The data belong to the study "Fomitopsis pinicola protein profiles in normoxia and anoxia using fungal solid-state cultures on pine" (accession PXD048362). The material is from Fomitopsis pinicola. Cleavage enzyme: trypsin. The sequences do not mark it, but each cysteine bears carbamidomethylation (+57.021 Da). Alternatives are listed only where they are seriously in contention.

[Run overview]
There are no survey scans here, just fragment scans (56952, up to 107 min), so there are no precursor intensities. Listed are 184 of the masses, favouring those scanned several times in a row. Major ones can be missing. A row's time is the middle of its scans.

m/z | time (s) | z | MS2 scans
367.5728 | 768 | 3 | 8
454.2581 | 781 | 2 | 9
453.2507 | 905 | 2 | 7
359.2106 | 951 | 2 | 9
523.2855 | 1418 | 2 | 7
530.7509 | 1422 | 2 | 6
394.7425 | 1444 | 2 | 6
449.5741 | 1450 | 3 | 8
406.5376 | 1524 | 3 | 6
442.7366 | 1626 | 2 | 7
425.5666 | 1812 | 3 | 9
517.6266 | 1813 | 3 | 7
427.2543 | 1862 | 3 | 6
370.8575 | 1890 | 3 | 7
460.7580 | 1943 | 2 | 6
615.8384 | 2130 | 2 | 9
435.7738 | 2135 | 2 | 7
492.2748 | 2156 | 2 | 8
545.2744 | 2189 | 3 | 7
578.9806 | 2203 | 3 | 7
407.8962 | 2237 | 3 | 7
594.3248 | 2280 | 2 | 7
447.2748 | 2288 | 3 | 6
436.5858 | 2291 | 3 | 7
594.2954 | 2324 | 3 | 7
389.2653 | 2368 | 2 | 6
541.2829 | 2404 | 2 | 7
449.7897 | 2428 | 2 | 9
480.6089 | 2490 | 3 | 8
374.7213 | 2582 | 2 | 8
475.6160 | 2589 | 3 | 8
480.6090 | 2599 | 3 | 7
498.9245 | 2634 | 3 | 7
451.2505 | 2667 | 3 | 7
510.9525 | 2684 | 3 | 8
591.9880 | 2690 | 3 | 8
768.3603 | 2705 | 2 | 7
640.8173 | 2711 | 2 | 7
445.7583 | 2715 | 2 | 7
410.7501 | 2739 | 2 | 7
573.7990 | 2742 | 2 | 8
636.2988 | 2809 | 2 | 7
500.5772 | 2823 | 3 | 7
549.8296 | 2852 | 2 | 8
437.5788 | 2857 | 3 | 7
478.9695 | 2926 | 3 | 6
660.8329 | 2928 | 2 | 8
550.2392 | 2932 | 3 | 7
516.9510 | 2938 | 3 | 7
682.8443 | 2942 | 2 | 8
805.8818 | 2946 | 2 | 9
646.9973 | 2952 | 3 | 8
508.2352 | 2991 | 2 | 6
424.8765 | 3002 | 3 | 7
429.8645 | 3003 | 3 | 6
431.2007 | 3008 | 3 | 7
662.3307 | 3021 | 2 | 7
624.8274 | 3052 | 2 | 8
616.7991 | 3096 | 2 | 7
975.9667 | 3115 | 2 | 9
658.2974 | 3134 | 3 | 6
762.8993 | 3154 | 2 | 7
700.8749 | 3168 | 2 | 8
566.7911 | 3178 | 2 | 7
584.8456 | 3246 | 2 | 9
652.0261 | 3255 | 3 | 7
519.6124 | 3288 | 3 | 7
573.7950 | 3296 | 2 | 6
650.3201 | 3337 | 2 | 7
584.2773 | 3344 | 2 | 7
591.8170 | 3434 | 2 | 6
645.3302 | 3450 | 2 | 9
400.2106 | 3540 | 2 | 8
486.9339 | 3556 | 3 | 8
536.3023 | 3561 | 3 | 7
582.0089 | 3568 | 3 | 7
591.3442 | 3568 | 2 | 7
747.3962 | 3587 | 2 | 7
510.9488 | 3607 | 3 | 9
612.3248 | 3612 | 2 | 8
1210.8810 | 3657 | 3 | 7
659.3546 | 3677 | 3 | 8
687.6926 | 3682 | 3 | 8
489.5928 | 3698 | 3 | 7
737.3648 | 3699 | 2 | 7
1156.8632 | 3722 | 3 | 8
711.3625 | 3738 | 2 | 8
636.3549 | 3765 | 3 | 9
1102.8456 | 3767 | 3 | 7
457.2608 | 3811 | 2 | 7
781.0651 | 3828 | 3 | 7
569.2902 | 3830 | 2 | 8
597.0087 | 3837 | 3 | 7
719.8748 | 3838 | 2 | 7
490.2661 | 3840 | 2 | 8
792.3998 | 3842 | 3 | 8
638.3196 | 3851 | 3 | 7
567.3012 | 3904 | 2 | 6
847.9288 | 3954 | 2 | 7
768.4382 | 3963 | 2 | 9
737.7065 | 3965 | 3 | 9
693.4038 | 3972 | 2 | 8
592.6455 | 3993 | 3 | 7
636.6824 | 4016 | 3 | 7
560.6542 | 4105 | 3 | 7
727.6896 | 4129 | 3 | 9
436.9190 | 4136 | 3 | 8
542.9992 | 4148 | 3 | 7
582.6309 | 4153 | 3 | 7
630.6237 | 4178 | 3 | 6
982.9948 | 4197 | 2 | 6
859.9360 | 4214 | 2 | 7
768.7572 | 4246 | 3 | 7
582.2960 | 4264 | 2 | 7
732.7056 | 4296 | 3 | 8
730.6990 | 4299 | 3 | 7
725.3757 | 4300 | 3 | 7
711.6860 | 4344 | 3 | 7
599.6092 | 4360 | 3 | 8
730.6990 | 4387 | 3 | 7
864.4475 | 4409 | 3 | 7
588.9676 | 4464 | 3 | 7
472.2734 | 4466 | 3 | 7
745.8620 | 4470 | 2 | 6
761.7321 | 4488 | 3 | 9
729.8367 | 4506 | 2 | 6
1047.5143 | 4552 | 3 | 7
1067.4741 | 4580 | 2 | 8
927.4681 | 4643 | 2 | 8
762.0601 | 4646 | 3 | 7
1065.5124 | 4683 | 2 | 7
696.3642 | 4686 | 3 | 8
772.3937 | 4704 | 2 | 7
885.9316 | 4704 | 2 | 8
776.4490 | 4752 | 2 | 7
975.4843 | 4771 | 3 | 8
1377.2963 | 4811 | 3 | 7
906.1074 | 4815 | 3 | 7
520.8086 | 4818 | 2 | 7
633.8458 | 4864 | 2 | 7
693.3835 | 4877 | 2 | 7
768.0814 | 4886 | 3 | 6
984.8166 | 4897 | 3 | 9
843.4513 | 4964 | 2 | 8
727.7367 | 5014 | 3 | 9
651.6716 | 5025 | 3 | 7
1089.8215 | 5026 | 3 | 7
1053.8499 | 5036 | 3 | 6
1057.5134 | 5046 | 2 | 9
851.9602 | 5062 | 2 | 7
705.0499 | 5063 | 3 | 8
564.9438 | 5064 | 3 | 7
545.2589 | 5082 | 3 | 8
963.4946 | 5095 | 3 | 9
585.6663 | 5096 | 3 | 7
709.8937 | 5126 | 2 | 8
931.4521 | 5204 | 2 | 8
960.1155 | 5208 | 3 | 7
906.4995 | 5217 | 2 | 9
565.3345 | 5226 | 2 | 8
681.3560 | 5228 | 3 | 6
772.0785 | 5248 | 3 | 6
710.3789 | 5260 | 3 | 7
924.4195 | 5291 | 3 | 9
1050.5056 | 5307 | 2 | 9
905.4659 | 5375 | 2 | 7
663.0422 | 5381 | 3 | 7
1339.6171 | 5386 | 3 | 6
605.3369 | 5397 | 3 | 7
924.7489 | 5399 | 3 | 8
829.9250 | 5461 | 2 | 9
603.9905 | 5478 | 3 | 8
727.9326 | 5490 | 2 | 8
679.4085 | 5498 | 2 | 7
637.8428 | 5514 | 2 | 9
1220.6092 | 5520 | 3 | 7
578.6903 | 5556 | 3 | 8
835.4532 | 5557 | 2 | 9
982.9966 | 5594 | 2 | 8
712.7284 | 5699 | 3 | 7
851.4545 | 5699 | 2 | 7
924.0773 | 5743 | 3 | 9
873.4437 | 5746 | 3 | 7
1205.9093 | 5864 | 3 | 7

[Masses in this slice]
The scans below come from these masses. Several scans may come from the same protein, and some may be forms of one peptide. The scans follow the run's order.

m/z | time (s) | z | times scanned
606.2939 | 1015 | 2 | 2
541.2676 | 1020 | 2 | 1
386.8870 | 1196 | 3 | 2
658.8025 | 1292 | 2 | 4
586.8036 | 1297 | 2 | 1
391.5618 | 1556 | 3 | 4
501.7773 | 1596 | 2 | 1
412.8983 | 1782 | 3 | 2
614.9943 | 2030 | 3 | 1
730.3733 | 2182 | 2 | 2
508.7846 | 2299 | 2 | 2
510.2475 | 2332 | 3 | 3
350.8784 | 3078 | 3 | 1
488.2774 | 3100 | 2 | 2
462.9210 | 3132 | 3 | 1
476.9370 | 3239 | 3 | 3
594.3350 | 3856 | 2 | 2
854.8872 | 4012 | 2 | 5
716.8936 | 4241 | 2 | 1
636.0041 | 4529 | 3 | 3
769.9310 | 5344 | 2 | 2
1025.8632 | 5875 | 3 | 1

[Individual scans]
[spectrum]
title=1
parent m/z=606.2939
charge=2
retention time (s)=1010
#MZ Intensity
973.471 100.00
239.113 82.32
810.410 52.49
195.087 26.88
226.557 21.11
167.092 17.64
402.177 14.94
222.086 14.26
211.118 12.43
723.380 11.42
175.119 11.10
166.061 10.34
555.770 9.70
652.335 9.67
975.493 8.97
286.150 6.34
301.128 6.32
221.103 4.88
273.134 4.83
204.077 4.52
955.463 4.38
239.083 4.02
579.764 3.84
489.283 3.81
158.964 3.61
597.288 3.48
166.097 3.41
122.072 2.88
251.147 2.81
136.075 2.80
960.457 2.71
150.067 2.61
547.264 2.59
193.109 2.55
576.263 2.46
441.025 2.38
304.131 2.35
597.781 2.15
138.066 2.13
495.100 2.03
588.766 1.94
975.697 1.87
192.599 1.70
Best candidate: THYSAYSVQR
Conf.: confident, 99%
What each peak is: {"y8": 973.471, "b2": 239.113, "y7": 810.410, "b3": 402.177, "a2": 211.118, "y6": 723.380, "y1": 175.119, "y9^2": 555.770, "y5": 652.335, "y2-17": 286.150, "internal-HY": 301.128, "b2-18": 221.103, "internal-HY-28": 273.134, "y8-18": 955.463, "y4": 489.283, "p-18^2": 597.288, "immonium Y": 136.075, "p-17^2": 597.781}

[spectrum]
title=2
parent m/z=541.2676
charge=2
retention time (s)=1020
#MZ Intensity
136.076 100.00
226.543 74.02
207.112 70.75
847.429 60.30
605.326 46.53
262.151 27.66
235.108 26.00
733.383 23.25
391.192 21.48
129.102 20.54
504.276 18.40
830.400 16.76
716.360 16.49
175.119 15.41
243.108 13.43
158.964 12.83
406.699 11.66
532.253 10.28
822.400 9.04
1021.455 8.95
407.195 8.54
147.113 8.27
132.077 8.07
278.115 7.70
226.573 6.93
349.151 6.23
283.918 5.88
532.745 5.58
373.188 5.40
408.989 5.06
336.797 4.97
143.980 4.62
Best candidate: AYNQTIESR
Conf.: confident, 99%
What each peak is: {"immonium Y": 136.076, "a2": 207.112, "y7": 847.429, "y5": 605.326, "y2": 262.151, "b2": 235.108, "y6": 733.383, "y3": 391.192, "y4": 504.276, "y7-17": 830.400, "y6-17": 716.360, "y1": 175.119, "internal-NQ": 243.108, "internal-YN": 278.115, "b3": 349.151}

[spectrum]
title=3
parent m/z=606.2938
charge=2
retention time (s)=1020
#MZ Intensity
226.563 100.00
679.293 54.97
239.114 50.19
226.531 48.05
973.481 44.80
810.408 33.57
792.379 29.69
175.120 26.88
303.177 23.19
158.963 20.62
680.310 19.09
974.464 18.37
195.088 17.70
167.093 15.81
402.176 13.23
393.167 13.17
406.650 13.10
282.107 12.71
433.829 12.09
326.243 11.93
Same precursor as scan 1 and at about the same time. Shared peaks include scan 1's b2, b3, y1, y7 and y8.
Best candidate: THYSAYSVQR
Conf.: fairly confident, 90%
What each peak is: {"b2": 239.114, "y8": 973.481, "y7": 810.408, "y1": 175.120, "y2": 303.177, "b3": 402.176}

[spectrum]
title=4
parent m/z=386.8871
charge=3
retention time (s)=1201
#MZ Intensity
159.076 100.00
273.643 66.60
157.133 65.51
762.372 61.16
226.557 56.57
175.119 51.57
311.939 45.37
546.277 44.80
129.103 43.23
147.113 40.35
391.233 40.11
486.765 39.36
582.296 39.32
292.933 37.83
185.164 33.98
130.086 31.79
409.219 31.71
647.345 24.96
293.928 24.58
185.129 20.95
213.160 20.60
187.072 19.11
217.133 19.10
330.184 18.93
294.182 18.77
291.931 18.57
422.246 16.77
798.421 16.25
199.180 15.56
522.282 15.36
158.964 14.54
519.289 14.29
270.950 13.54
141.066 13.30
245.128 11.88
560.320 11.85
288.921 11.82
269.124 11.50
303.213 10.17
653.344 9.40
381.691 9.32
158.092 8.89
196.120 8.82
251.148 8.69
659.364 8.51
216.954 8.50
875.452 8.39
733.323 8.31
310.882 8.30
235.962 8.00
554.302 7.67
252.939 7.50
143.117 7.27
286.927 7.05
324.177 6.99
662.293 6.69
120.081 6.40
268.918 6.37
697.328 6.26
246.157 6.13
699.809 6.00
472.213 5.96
Best candidate: VLAIDSGAEKR
Conf.: confident, 99%
What each peak is: {"y7": 762.372, "y1": 175.119, "a2": 185.164, "y6": 647.345, "b2": 213.160, "y5": 560.320, "y2": 303.213, "y7^2": 381.691, "y1-17": 158.092, "y8": 875.452, "y6^2": 324.177}

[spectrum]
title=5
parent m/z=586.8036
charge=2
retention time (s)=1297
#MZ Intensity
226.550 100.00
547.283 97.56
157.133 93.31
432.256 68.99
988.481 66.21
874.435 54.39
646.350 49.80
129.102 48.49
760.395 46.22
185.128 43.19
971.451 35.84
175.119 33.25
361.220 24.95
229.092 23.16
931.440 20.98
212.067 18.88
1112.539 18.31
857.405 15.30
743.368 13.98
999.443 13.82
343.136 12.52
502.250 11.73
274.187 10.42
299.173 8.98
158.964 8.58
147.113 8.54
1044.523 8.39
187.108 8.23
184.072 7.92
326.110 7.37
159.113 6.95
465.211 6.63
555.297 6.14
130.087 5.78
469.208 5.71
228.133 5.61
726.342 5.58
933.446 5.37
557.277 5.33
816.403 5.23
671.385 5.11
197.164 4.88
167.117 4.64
Best candidate: ALNNNVDASVR
Conf.: confident, 99%
What each peak is: {"y5": 547.283, "a2": 157.133, "y4": 432.256, "y9": 988.481, "y8": 874.435, "y6": 646.350, "y7": 760.395, "b2": 185.128, "y9-17": 971.451, "y1": 175.119, "y3": 361.220, "internal-NN": 229.092, "y8-17": 857.405, "y7-17": 743.368, "internal-NNN": 343.136, "y2": 274.187, "b3": 299.173, "internal-SV": 187.108, "internal-SV-28": 159.113, "internal-LN": 228.133, "b2-18": 167.117}

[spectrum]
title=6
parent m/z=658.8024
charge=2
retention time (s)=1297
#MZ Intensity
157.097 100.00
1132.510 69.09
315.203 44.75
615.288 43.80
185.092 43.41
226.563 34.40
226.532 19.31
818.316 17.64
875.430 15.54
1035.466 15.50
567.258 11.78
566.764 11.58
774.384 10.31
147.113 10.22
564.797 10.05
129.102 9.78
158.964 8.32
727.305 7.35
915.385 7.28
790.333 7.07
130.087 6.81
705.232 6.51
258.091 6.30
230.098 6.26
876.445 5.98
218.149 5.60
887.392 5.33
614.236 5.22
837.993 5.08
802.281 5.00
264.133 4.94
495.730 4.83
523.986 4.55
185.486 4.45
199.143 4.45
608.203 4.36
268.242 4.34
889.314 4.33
Best candidate: SPPCTGECIPAK
Conf.: confident, 99%
What each peak is: {"a2": 157.097, "y10": 1132.510, "y3": 315.203, "y11^2": 615.288, "b2": 185.092, "y8": 875.430, "y9": 1035.466, "y10^2": 566.764, "y7": 774.384, "y1": 147.113, "y1-18": 129.102, "y1-17": 130.087, "internal-PCTGEC": 705.232, "internal-PC": 258.091, "internal-PC-28": 230.098, "y2": 218.149, "b3-18": 264.133, "b8": 889.314}

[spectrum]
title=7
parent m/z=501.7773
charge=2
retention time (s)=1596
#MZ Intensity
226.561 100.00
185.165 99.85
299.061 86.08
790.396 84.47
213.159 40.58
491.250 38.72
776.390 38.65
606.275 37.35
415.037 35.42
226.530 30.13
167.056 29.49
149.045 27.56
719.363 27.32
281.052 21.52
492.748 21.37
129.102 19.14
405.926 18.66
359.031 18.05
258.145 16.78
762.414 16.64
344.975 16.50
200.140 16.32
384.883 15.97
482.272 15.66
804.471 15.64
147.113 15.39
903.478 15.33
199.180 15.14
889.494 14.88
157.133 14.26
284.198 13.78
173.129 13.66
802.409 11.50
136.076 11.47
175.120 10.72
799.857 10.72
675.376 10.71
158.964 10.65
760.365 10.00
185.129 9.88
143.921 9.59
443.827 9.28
Compared with scan 4, the neutral mass is about 156.10 Da lighter. The peaks in common include that scan's b2. Shifted by that mass: scan 4's y2 to 147.113 (y1 here), y6 to 491.250 (y5 here), y7 to 606.275 (y6 here), y8 to 719.363 (y7 here).
Best candidate: VLAIDSGAEK
Conf.: confident, 99%
What each peak is: {"a2": 185.165, "y8": 790.396, "b2": 213.159, "y5": 491.250, "y6": 606.275, "y7": 719.363, "y1-18": 129.102, "y2-18": 258.145, "y1": 147.113, "y9": 903.478, "b3": 284.198}

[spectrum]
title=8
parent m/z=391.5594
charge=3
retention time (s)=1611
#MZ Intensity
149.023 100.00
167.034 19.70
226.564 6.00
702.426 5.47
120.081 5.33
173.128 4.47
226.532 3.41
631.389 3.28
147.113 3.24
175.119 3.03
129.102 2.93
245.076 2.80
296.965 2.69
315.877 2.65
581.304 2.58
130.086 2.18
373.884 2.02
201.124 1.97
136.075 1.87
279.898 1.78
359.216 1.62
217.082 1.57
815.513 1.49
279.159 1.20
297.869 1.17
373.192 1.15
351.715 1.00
Best candidate: LDELATNLKR
Conf.: fairly confident, 90%
What each peak is: {"y6": 702.426, "y5": 631.389, "y1": 175.119, "a2": 201.124, "y7": 815.513, "y6^2": 351.715}

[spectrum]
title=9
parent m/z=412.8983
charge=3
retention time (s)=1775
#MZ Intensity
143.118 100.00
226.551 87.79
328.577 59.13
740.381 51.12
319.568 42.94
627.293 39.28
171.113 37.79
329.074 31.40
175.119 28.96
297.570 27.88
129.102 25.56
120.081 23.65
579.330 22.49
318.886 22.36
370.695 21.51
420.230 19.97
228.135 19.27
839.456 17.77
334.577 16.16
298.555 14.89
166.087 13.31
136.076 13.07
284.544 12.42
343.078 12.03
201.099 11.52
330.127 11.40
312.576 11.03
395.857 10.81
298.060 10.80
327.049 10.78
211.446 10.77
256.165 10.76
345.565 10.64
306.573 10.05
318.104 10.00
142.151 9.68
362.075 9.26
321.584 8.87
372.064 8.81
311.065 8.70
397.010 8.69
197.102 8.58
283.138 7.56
Best candidate: GLAGVVLSNHGGR
Conf.: fairly confident, 90%
What each peak is: {"a2": 143.118, "y7": 740.381, "y6": 627.293, "b2": 171.113, "y1": 175.119, "y7^2": 370.695, "y8^2": 420.230, "internal-AGV": 228.135, "y8": 839.456, "internal-GVV": 256.165}

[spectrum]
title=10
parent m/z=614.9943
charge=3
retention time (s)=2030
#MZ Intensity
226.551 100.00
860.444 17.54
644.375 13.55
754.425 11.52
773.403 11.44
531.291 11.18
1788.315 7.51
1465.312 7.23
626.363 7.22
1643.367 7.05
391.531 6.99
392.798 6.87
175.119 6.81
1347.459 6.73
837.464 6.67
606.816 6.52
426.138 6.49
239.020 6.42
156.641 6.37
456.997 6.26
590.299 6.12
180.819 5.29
Best candidate: LNRELQTQSEIINER
Conf.: confident, 99%
What each peak is: {"y7": 860.444, "y5": 644.375, "b6": 754.425, "y6": 773.403, "y4": 531.291, "b5": 626.363, "y1": 175.119, "b7-18": 837.464}

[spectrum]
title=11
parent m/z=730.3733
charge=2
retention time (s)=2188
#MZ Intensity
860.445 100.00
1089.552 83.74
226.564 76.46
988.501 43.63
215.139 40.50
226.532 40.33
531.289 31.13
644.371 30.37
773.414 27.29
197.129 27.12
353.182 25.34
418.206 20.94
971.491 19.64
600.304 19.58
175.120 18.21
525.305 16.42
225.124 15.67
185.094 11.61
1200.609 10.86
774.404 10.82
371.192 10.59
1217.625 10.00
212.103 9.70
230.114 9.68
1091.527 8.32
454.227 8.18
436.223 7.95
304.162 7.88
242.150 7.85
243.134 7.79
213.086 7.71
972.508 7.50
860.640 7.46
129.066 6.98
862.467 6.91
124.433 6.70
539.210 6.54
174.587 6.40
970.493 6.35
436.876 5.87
Against scan 10, this peptide measures about 383.23 Da lighter. Shared peaks include scan 10's y1, y4, y5, y6 and y7. Moved by the same mass: scan 10's b5 to 243.134 (b2 here), b6 to 371.192 (b3 here).
Best candidate: ELQTQSEIINER
Conf.: confident, 99%
What each peak is: {"y7": 860.445, "y9": 1089.552, "y8": 988.501, "a2": 215.139, "y4": 531.289, "y5": 644.371, "y6": 773.414, "b3-18": 353.182, "y3": 418.206, "y8-17": 971.491, "b5": 600.304, "y1": 175.120, "b2-18": 225.124, "b3": 371.192, "y10": 1217.625, "internal-QT-18": 212.103, "internal-QT": 230.114, "b4-18": 454.227, "y2": 304.162, "internal-LQ": 242.150, "b2": 243.134, "y8-18": 970.493}

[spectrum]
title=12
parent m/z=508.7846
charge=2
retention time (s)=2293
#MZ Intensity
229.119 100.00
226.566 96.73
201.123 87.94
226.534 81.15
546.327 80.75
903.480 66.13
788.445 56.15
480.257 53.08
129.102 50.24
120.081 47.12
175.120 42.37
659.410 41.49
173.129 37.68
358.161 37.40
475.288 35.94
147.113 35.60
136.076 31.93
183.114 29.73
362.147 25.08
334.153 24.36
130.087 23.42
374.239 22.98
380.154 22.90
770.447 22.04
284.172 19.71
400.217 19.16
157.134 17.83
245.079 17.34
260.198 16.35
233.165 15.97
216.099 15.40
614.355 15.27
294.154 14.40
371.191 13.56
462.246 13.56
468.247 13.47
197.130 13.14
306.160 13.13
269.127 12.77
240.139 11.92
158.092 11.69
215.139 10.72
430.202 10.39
Against scan 8, the neutral mass is about 156.10 Da lighter. Moved by the same mass: scan 8's y5 to 475.288 (y4 here), y6 to 546.327 (y5 here), y7 to 659.410 (y6 here).
Best candidate: LDELATNLK
Conf.: confident, 99%
What each peak is: {"b2": 229.119, "a2": 201.123, "y5": 546.327, "y8": 903.480, "y7": 788.445, "y1-18": 129.102, "y6": 659.410, "b3": 358.161, "y4": 475.288, "y1": 147.113, "y1-17": 130.087, "y3": 374.239, "y7-18": 770.447, "internal-LATN": 400.217, "internal-DE": 245.079, "y2": 260.198, "internal-TN": 216.099}

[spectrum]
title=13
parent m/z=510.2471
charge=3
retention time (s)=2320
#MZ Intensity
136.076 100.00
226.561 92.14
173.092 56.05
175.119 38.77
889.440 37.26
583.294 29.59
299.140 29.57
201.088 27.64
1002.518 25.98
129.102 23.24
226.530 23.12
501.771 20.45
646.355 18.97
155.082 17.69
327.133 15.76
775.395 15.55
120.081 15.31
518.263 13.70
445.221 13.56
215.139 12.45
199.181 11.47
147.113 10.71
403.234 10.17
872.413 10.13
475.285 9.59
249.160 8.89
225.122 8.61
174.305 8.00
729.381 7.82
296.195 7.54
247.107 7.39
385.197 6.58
Best candidate: AEYYLNEKDLDR
Conf.: confident, 99%
What each peak is: {"immonium Y": 136.076, "a2": 173.092, "y1": 175.119, "y7": 889.440, "y9^2": 583.294, "internal-YY-28": 299.140, "b2": 201.088, "y8": 1002.518, "y8^2": 501.771, "y5": 646.355, "internal-YY": 327.133, "y6": 775.395, "y4": 518.263, "y7^2": 445.221, "y3": 403.234, "y7-17": 872.413}

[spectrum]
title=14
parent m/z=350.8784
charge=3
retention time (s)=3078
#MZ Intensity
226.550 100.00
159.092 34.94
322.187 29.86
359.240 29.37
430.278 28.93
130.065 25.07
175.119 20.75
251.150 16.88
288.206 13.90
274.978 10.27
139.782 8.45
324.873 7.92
Best candidate: IHALWAALR
Conf.: confident, 99%
What each peak is: {"immonium W": 159.092, "b3": 322.187, "y3": 359.240, "y4": 430.278, "y1": 175.119, "b2": 251.150, "y2": 288.206}

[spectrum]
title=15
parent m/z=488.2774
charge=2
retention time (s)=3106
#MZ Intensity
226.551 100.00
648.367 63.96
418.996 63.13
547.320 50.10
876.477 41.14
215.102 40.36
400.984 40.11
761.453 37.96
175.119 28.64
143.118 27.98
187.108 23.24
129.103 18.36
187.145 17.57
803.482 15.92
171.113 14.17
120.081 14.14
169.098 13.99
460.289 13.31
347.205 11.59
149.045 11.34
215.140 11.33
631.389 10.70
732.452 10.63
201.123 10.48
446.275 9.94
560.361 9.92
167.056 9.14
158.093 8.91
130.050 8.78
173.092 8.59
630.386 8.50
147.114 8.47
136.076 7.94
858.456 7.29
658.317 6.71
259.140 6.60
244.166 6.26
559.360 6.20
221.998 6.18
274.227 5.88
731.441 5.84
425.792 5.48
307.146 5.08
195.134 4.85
Best candidate: VDLTSLATR
Conf.: confident, 99%
What each peak is: {"y6": 648.367, "y5": 547.320, "y8": 876.477, "b2": 215.102, "y7": 761.453, "y1": 175.119, "a2": 187.108, "y4": 460.289, "y3": 347.205, "y1-17": 158.093, "y2-17": 259.140}

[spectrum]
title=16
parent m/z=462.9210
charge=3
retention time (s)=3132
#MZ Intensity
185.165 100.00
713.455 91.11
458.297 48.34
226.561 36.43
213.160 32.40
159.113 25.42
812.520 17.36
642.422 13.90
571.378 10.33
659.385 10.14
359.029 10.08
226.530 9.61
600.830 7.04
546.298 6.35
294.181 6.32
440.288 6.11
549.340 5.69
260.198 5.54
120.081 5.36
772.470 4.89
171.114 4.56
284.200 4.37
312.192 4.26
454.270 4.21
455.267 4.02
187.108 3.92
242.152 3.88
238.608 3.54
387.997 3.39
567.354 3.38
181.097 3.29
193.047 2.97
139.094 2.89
Best candidate: SVGFSHLLGGTVGR
Conf.: fairly confident, 90%
What each peak is: {"a2": 159.113, "y7": 659.385, "y12^2": 600.830, "y6": 546.298, "immonium F": 120.081, "y8": 772.470, "y9^2": 455.267, "b2": 187.108}

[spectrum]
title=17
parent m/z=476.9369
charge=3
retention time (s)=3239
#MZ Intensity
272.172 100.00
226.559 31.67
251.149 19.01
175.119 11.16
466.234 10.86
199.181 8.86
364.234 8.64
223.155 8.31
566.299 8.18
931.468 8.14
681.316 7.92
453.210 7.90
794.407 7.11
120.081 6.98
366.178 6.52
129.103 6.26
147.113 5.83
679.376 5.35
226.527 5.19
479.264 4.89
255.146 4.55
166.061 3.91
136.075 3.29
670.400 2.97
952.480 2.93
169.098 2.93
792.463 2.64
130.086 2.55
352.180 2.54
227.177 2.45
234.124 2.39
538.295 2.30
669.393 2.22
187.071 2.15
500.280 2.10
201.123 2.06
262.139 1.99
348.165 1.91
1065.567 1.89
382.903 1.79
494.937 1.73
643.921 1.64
Best candidate: ILHLSDLHIDPR
Conf.: confident, 99%
What each peak is: {"y2": 272.172, "internal-LH": 251.149, "y1": 175.119, "a2": 199.181, "b3": 364.234, "internal-LH-28": 223.155, "internal-HLSD": 453.210, "internal-DLH": 366.178, "b6": 679.376, "internal-DLHI": 479.264, "y2-17": 255.146, "y8": 952.480, "b7": 792.463, "b2": 227.177, "y4": 500.280, "internal-LS": 201.123, "y9": 1065.567}

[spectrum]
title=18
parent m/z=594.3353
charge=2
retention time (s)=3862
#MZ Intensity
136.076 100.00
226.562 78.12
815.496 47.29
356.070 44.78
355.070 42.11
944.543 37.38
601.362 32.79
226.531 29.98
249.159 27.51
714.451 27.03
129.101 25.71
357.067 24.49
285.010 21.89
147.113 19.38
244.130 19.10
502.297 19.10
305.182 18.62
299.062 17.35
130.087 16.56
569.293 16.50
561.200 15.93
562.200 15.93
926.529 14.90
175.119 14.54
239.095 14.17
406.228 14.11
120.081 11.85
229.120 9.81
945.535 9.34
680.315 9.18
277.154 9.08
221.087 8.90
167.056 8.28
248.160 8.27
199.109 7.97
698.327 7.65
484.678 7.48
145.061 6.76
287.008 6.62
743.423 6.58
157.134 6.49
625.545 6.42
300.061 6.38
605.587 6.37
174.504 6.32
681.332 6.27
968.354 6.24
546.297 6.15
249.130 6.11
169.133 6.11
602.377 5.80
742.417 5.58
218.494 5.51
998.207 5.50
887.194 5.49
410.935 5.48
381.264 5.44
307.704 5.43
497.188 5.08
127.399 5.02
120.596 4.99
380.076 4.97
Best candidate: SGVETLVEVVR
Conf.: confident, 99%
What each peak is: {"y7": 815.496, "y8": 944.543, "y5": 601.362, "y6": 714.451, "b3": 244.130, "y4": 502.297, "b6-18": 569.293, "y8-18": 926.529, "y1": 175.119, "b2": 145.061}

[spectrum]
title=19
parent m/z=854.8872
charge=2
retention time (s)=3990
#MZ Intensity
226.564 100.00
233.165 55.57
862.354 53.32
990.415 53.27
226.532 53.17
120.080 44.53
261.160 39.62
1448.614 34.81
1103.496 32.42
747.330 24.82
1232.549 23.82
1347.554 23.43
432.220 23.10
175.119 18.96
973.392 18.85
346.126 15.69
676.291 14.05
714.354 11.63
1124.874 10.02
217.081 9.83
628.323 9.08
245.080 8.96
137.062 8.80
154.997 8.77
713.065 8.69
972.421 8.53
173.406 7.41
Best candidate: FLTDELQDAEDAGER
Conf.: confident, 99%
What each peak is: {"a2": 233.165, "y8": 862.354, "y9": 990.415, "immonium F": 120.080, "b2": 261.160, "y13": 1448.614, "y10": 1103.496, "y7": 747.330, "y11": 1232.549, "y4": 432.220, "y1": 175.119, "y9-17": 973.392, "internal-TDE": 346.126, "y6": 676.291, "internal-TD": 217.081}

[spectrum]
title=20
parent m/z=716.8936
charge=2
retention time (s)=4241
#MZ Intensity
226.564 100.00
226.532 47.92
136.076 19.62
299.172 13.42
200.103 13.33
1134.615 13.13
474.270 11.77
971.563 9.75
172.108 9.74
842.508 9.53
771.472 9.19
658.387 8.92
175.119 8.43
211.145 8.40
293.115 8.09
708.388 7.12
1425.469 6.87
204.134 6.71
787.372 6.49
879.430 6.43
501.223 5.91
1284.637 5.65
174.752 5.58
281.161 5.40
Best candidate: QAVYEALALAAQGK
Conf.: confident, 99%
What each peak is: {"immonium Y": 136.076, "b3": 299.172, "b2": 200.103, "y11": 1134.615, "y5": 474.270, "a2": 172.108, "y9": 842.508, "y8": 771.472, "y7": 658.387, "p-17^2": 708.388, "y2": 204.134, "b3-18": 281.161}

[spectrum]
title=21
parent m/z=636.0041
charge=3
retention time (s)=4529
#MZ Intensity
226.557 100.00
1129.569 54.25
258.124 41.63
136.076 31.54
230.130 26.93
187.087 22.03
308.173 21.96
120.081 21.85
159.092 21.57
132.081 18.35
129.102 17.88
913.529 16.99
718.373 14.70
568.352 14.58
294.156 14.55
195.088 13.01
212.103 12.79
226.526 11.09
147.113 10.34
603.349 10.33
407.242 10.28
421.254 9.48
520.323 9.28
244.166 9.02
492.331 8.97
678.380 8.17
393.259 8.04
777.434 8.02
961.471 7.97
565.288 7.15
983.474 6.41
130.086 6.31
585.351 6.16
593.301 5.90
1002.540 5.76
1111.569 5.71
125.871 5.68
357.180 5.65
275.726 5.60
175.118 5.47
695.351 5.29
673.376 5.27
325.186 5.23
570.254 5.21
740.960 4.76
Best candidate: AWILGHVPAGWDGTNALK
Conf.: fairly confident, 90%
What each peak is: {"y11": 1129.569, "b2": 258.124, "a2": 230.130, "internal-LGH": 308.173, "immonium W": 159.092, "y1-18": 129.102, "y7": 718.373, "internal-GHV": 294.156, "y1": 147.113, "y6": 603.349, "internal-LGHV": 407.242, "internal-ILGH": 421.254, "b6": 678.380, "b7": 777.434, "y9": 961.471, "y11^2": 565.288, "y1-17": 130.086, "b10": 1002.540, "y11-18": 1111.569, "internal-VPAG": 325.186}

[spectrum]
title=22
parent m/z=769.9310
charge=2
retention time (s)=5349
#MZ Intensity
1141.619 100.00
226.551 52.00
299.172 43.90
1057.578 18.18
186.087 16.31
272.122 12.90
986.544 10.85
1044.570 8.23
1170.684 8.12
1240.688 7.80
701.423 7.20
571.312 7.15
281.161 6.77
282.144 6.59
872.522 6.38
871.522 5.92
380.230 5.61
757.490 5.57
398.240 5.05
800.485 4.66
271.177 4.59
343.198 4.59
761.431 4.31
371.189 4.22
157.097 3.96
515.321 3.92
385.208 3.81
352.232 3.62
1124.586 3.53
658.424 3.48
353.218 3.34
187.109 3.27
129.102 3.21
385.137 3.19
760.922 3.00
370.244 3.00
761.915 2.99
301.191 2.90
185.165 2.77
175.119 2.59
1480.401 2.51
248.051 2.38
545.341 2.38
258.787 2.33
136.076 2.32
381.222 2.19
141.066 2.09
Best candidate: QGLVPGDDVLSVLAR
Conf.: confident, 99%
What each peak is: {"y11": 1141.619, "b3": 299.172, "b2": 186.087, "y10": 1044.570, "y12": 1240.688, "y11^2": 571.312, "b3-18": 281.161, "b3-17": 282.144, "y8": 872.522, "b4-18": 380.230, "y7": 757.490, "b4": 398.240, "a3": 271.177, "y11-17": 1124.586, "y6": 658.424, "internal-SV": 187.109, "internal-PGDD": 385.137, "p-18^2": 760.922, "y7-18^2": 370.244, "y1": 175.119, "y5": 545.341}

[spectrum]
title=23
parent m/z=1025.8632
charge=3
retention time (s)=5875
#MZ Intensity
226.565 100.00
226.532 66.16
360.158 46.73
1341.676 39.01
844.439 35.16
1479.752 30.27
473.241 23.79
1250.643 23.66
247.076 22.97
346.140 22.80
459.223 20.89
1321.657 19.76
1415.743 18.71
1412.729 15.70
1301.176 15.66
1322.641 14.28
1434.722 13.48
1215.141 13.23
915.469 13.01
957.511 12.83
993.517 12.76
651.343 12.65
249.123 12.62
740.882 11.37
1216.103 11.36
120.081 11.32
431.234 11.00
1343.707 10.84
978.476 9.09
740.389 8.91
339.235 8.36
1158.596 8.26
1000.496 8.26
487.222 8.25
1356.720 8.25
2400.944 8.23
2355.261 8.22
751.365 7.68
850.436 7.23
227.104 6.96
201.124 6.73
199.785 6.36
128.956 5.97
Best candidate: EFSIVADVVSDYPLKAPSELAPGECILR
Conf.: fairly confident, 90%
What each peak is: {"y12": 1341.676, "y7": 844.439, "y23^2": 1250.643, "b3-18": 346.140, "b4-18": 459.223, "y13": 1412.729, "y22^2": 1215.141, "y8": 915.469, "y17^2": 957.511, "a2": 249.123, "immonium F": 120.081, "y25^2": 1356.720}
Probable second peptide in the scan: DMIIVPEM(+15.99)IGSVVGIYNGK (2+), giving b2 247.076, b3 360.158, b4 473.241, y6 651.343, y14 1479.752

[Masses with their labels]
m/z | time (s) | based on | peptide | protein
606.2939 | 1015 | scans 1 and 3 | THYSAYSVQR | Sphingomyelin phosphodiesterase (S8EEA9)
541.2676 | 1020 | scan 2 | AYNQTIESR | Uncharacterized protein (S8E2N6)
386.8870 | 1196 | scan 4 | VLAIDSGAEKR | alcohol dehydrogenase (S8FFE8)
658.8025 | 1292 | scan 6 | SPPCTGECIPAK | Sphingomyelin phosphodiesterase (S8EEA9)
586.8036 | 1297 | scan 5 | ALNNNVDASVR | MICOS complex subunit MIC60 (S8EEK0)
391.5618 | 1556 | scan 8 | LDELATNLKR | MICOS complex subunit MIC60 (S8EEK0)
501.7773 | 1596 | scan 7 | VLAIDSGAEK | alcohol dehydrogenase (S8FFE8)
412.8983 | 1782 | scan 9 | GLAGVVLSNHGGR | L-lactate dehydrogenase (cytochrome) (S8FG25)
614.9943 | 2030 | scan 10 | LNRELQTQSEIINER | MICOS complex subunit MIC60 (S8EEK0)
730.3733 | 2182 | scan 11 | ELQTQSEIINER | MICOS complex subunit MIC60 (S8EEK0)
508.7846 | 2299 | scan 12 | LDELATNLK | MICOS complex subunit MIC60 (S8EEK0)
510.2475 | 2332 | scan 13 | AEYYLNEKDLDR | MICOS complex subunit MIC60 (S8EEK0)
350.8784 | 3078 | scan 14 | IHALWAALR | MICOS complex subunit MIC60 (S8EEK0)
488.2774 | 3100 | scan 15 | VDLTSLATR | MICOS complex subunit MIC60 (S8EEK0)
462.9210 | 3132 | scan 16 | SVGFSHLLGGTVGR | Uncharacterized protein (S8E2N6)
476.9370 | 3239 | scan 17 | ILHLSDLHIDPR | Sphingomyelin phosphodiesterase (S8EEA9)
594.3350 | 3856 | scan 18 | SGVETLVEVVR | L-lactate dehydrogenase (cytochrome) (S8FG25)
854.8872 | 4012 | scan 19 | FLTDELQDAEDAGER | Sphingomyelin phosphodiesterase (S8EEA9)
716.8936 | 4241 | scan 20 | QAVYEALALAAQGK | alcohol dehydrogenase (S8FFE8)
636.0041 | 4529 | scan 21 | AWILGHVPAGWDGTNALK | Sphingomyelin phosphodiesterase (S8EEA9)
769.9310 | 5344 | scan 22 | QGLVPGDDVLSVLAR | MICOS complex subunit MIC60 (S8EEK0)
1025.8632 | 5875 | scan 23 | EFSIVADVVSDYPLKAPSELAPGECILR | alcohol dehydrogenase (S8FFE8)

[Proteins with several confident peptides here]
- Scans 1, 3, 6, 17, 19 and 21: 5 peptides of Sphingomyelin phosphodiesterase (FOMPIDRAFT_1161486, S8EEA9, Fomitopsis schrenkii). These scans cover residues 233-244, 407-416, 452-484 and 644-655 of its 679 residues.
- Scans 2 and 16: 2 peptides of Uncharacterized protein (FOMPIDRAFT_1050701, S8E2N6, Fomitopsis schrenkii). These scans cover residues 147-155 and 178-191 of its 301 residues.
- Scans 4, 7, 20 and 23: 4 peptides of alcohol dehydrogenase (FOMPIDRAFT_1032108, S8FFE8, Fomitopsis schrenkii). These scans cover residues 18-45, 209-219 and 311-324 of its 357 residues.
- Scans 5, 8, 10, 11, 12, 13, 14, 15 and 22: 9 peptides of MICOS complex subunit MIC60 (FOMPIDRAFT_1023149, S8EEK0, Fomitopsis schrenkii). These scans cover residues 349-357, 421-435, 470-479, 497-516 and 603-629 of its 679 residues.
- Scans 9 and 18: 2 peptides of L-lactate dehydrogenase (cytochrome) (FOMPIDRAFT_1049707, S8FG25, Fomitopsis schrenkii). These scans cover residues 350-362 and 369-379 of its 505 residues.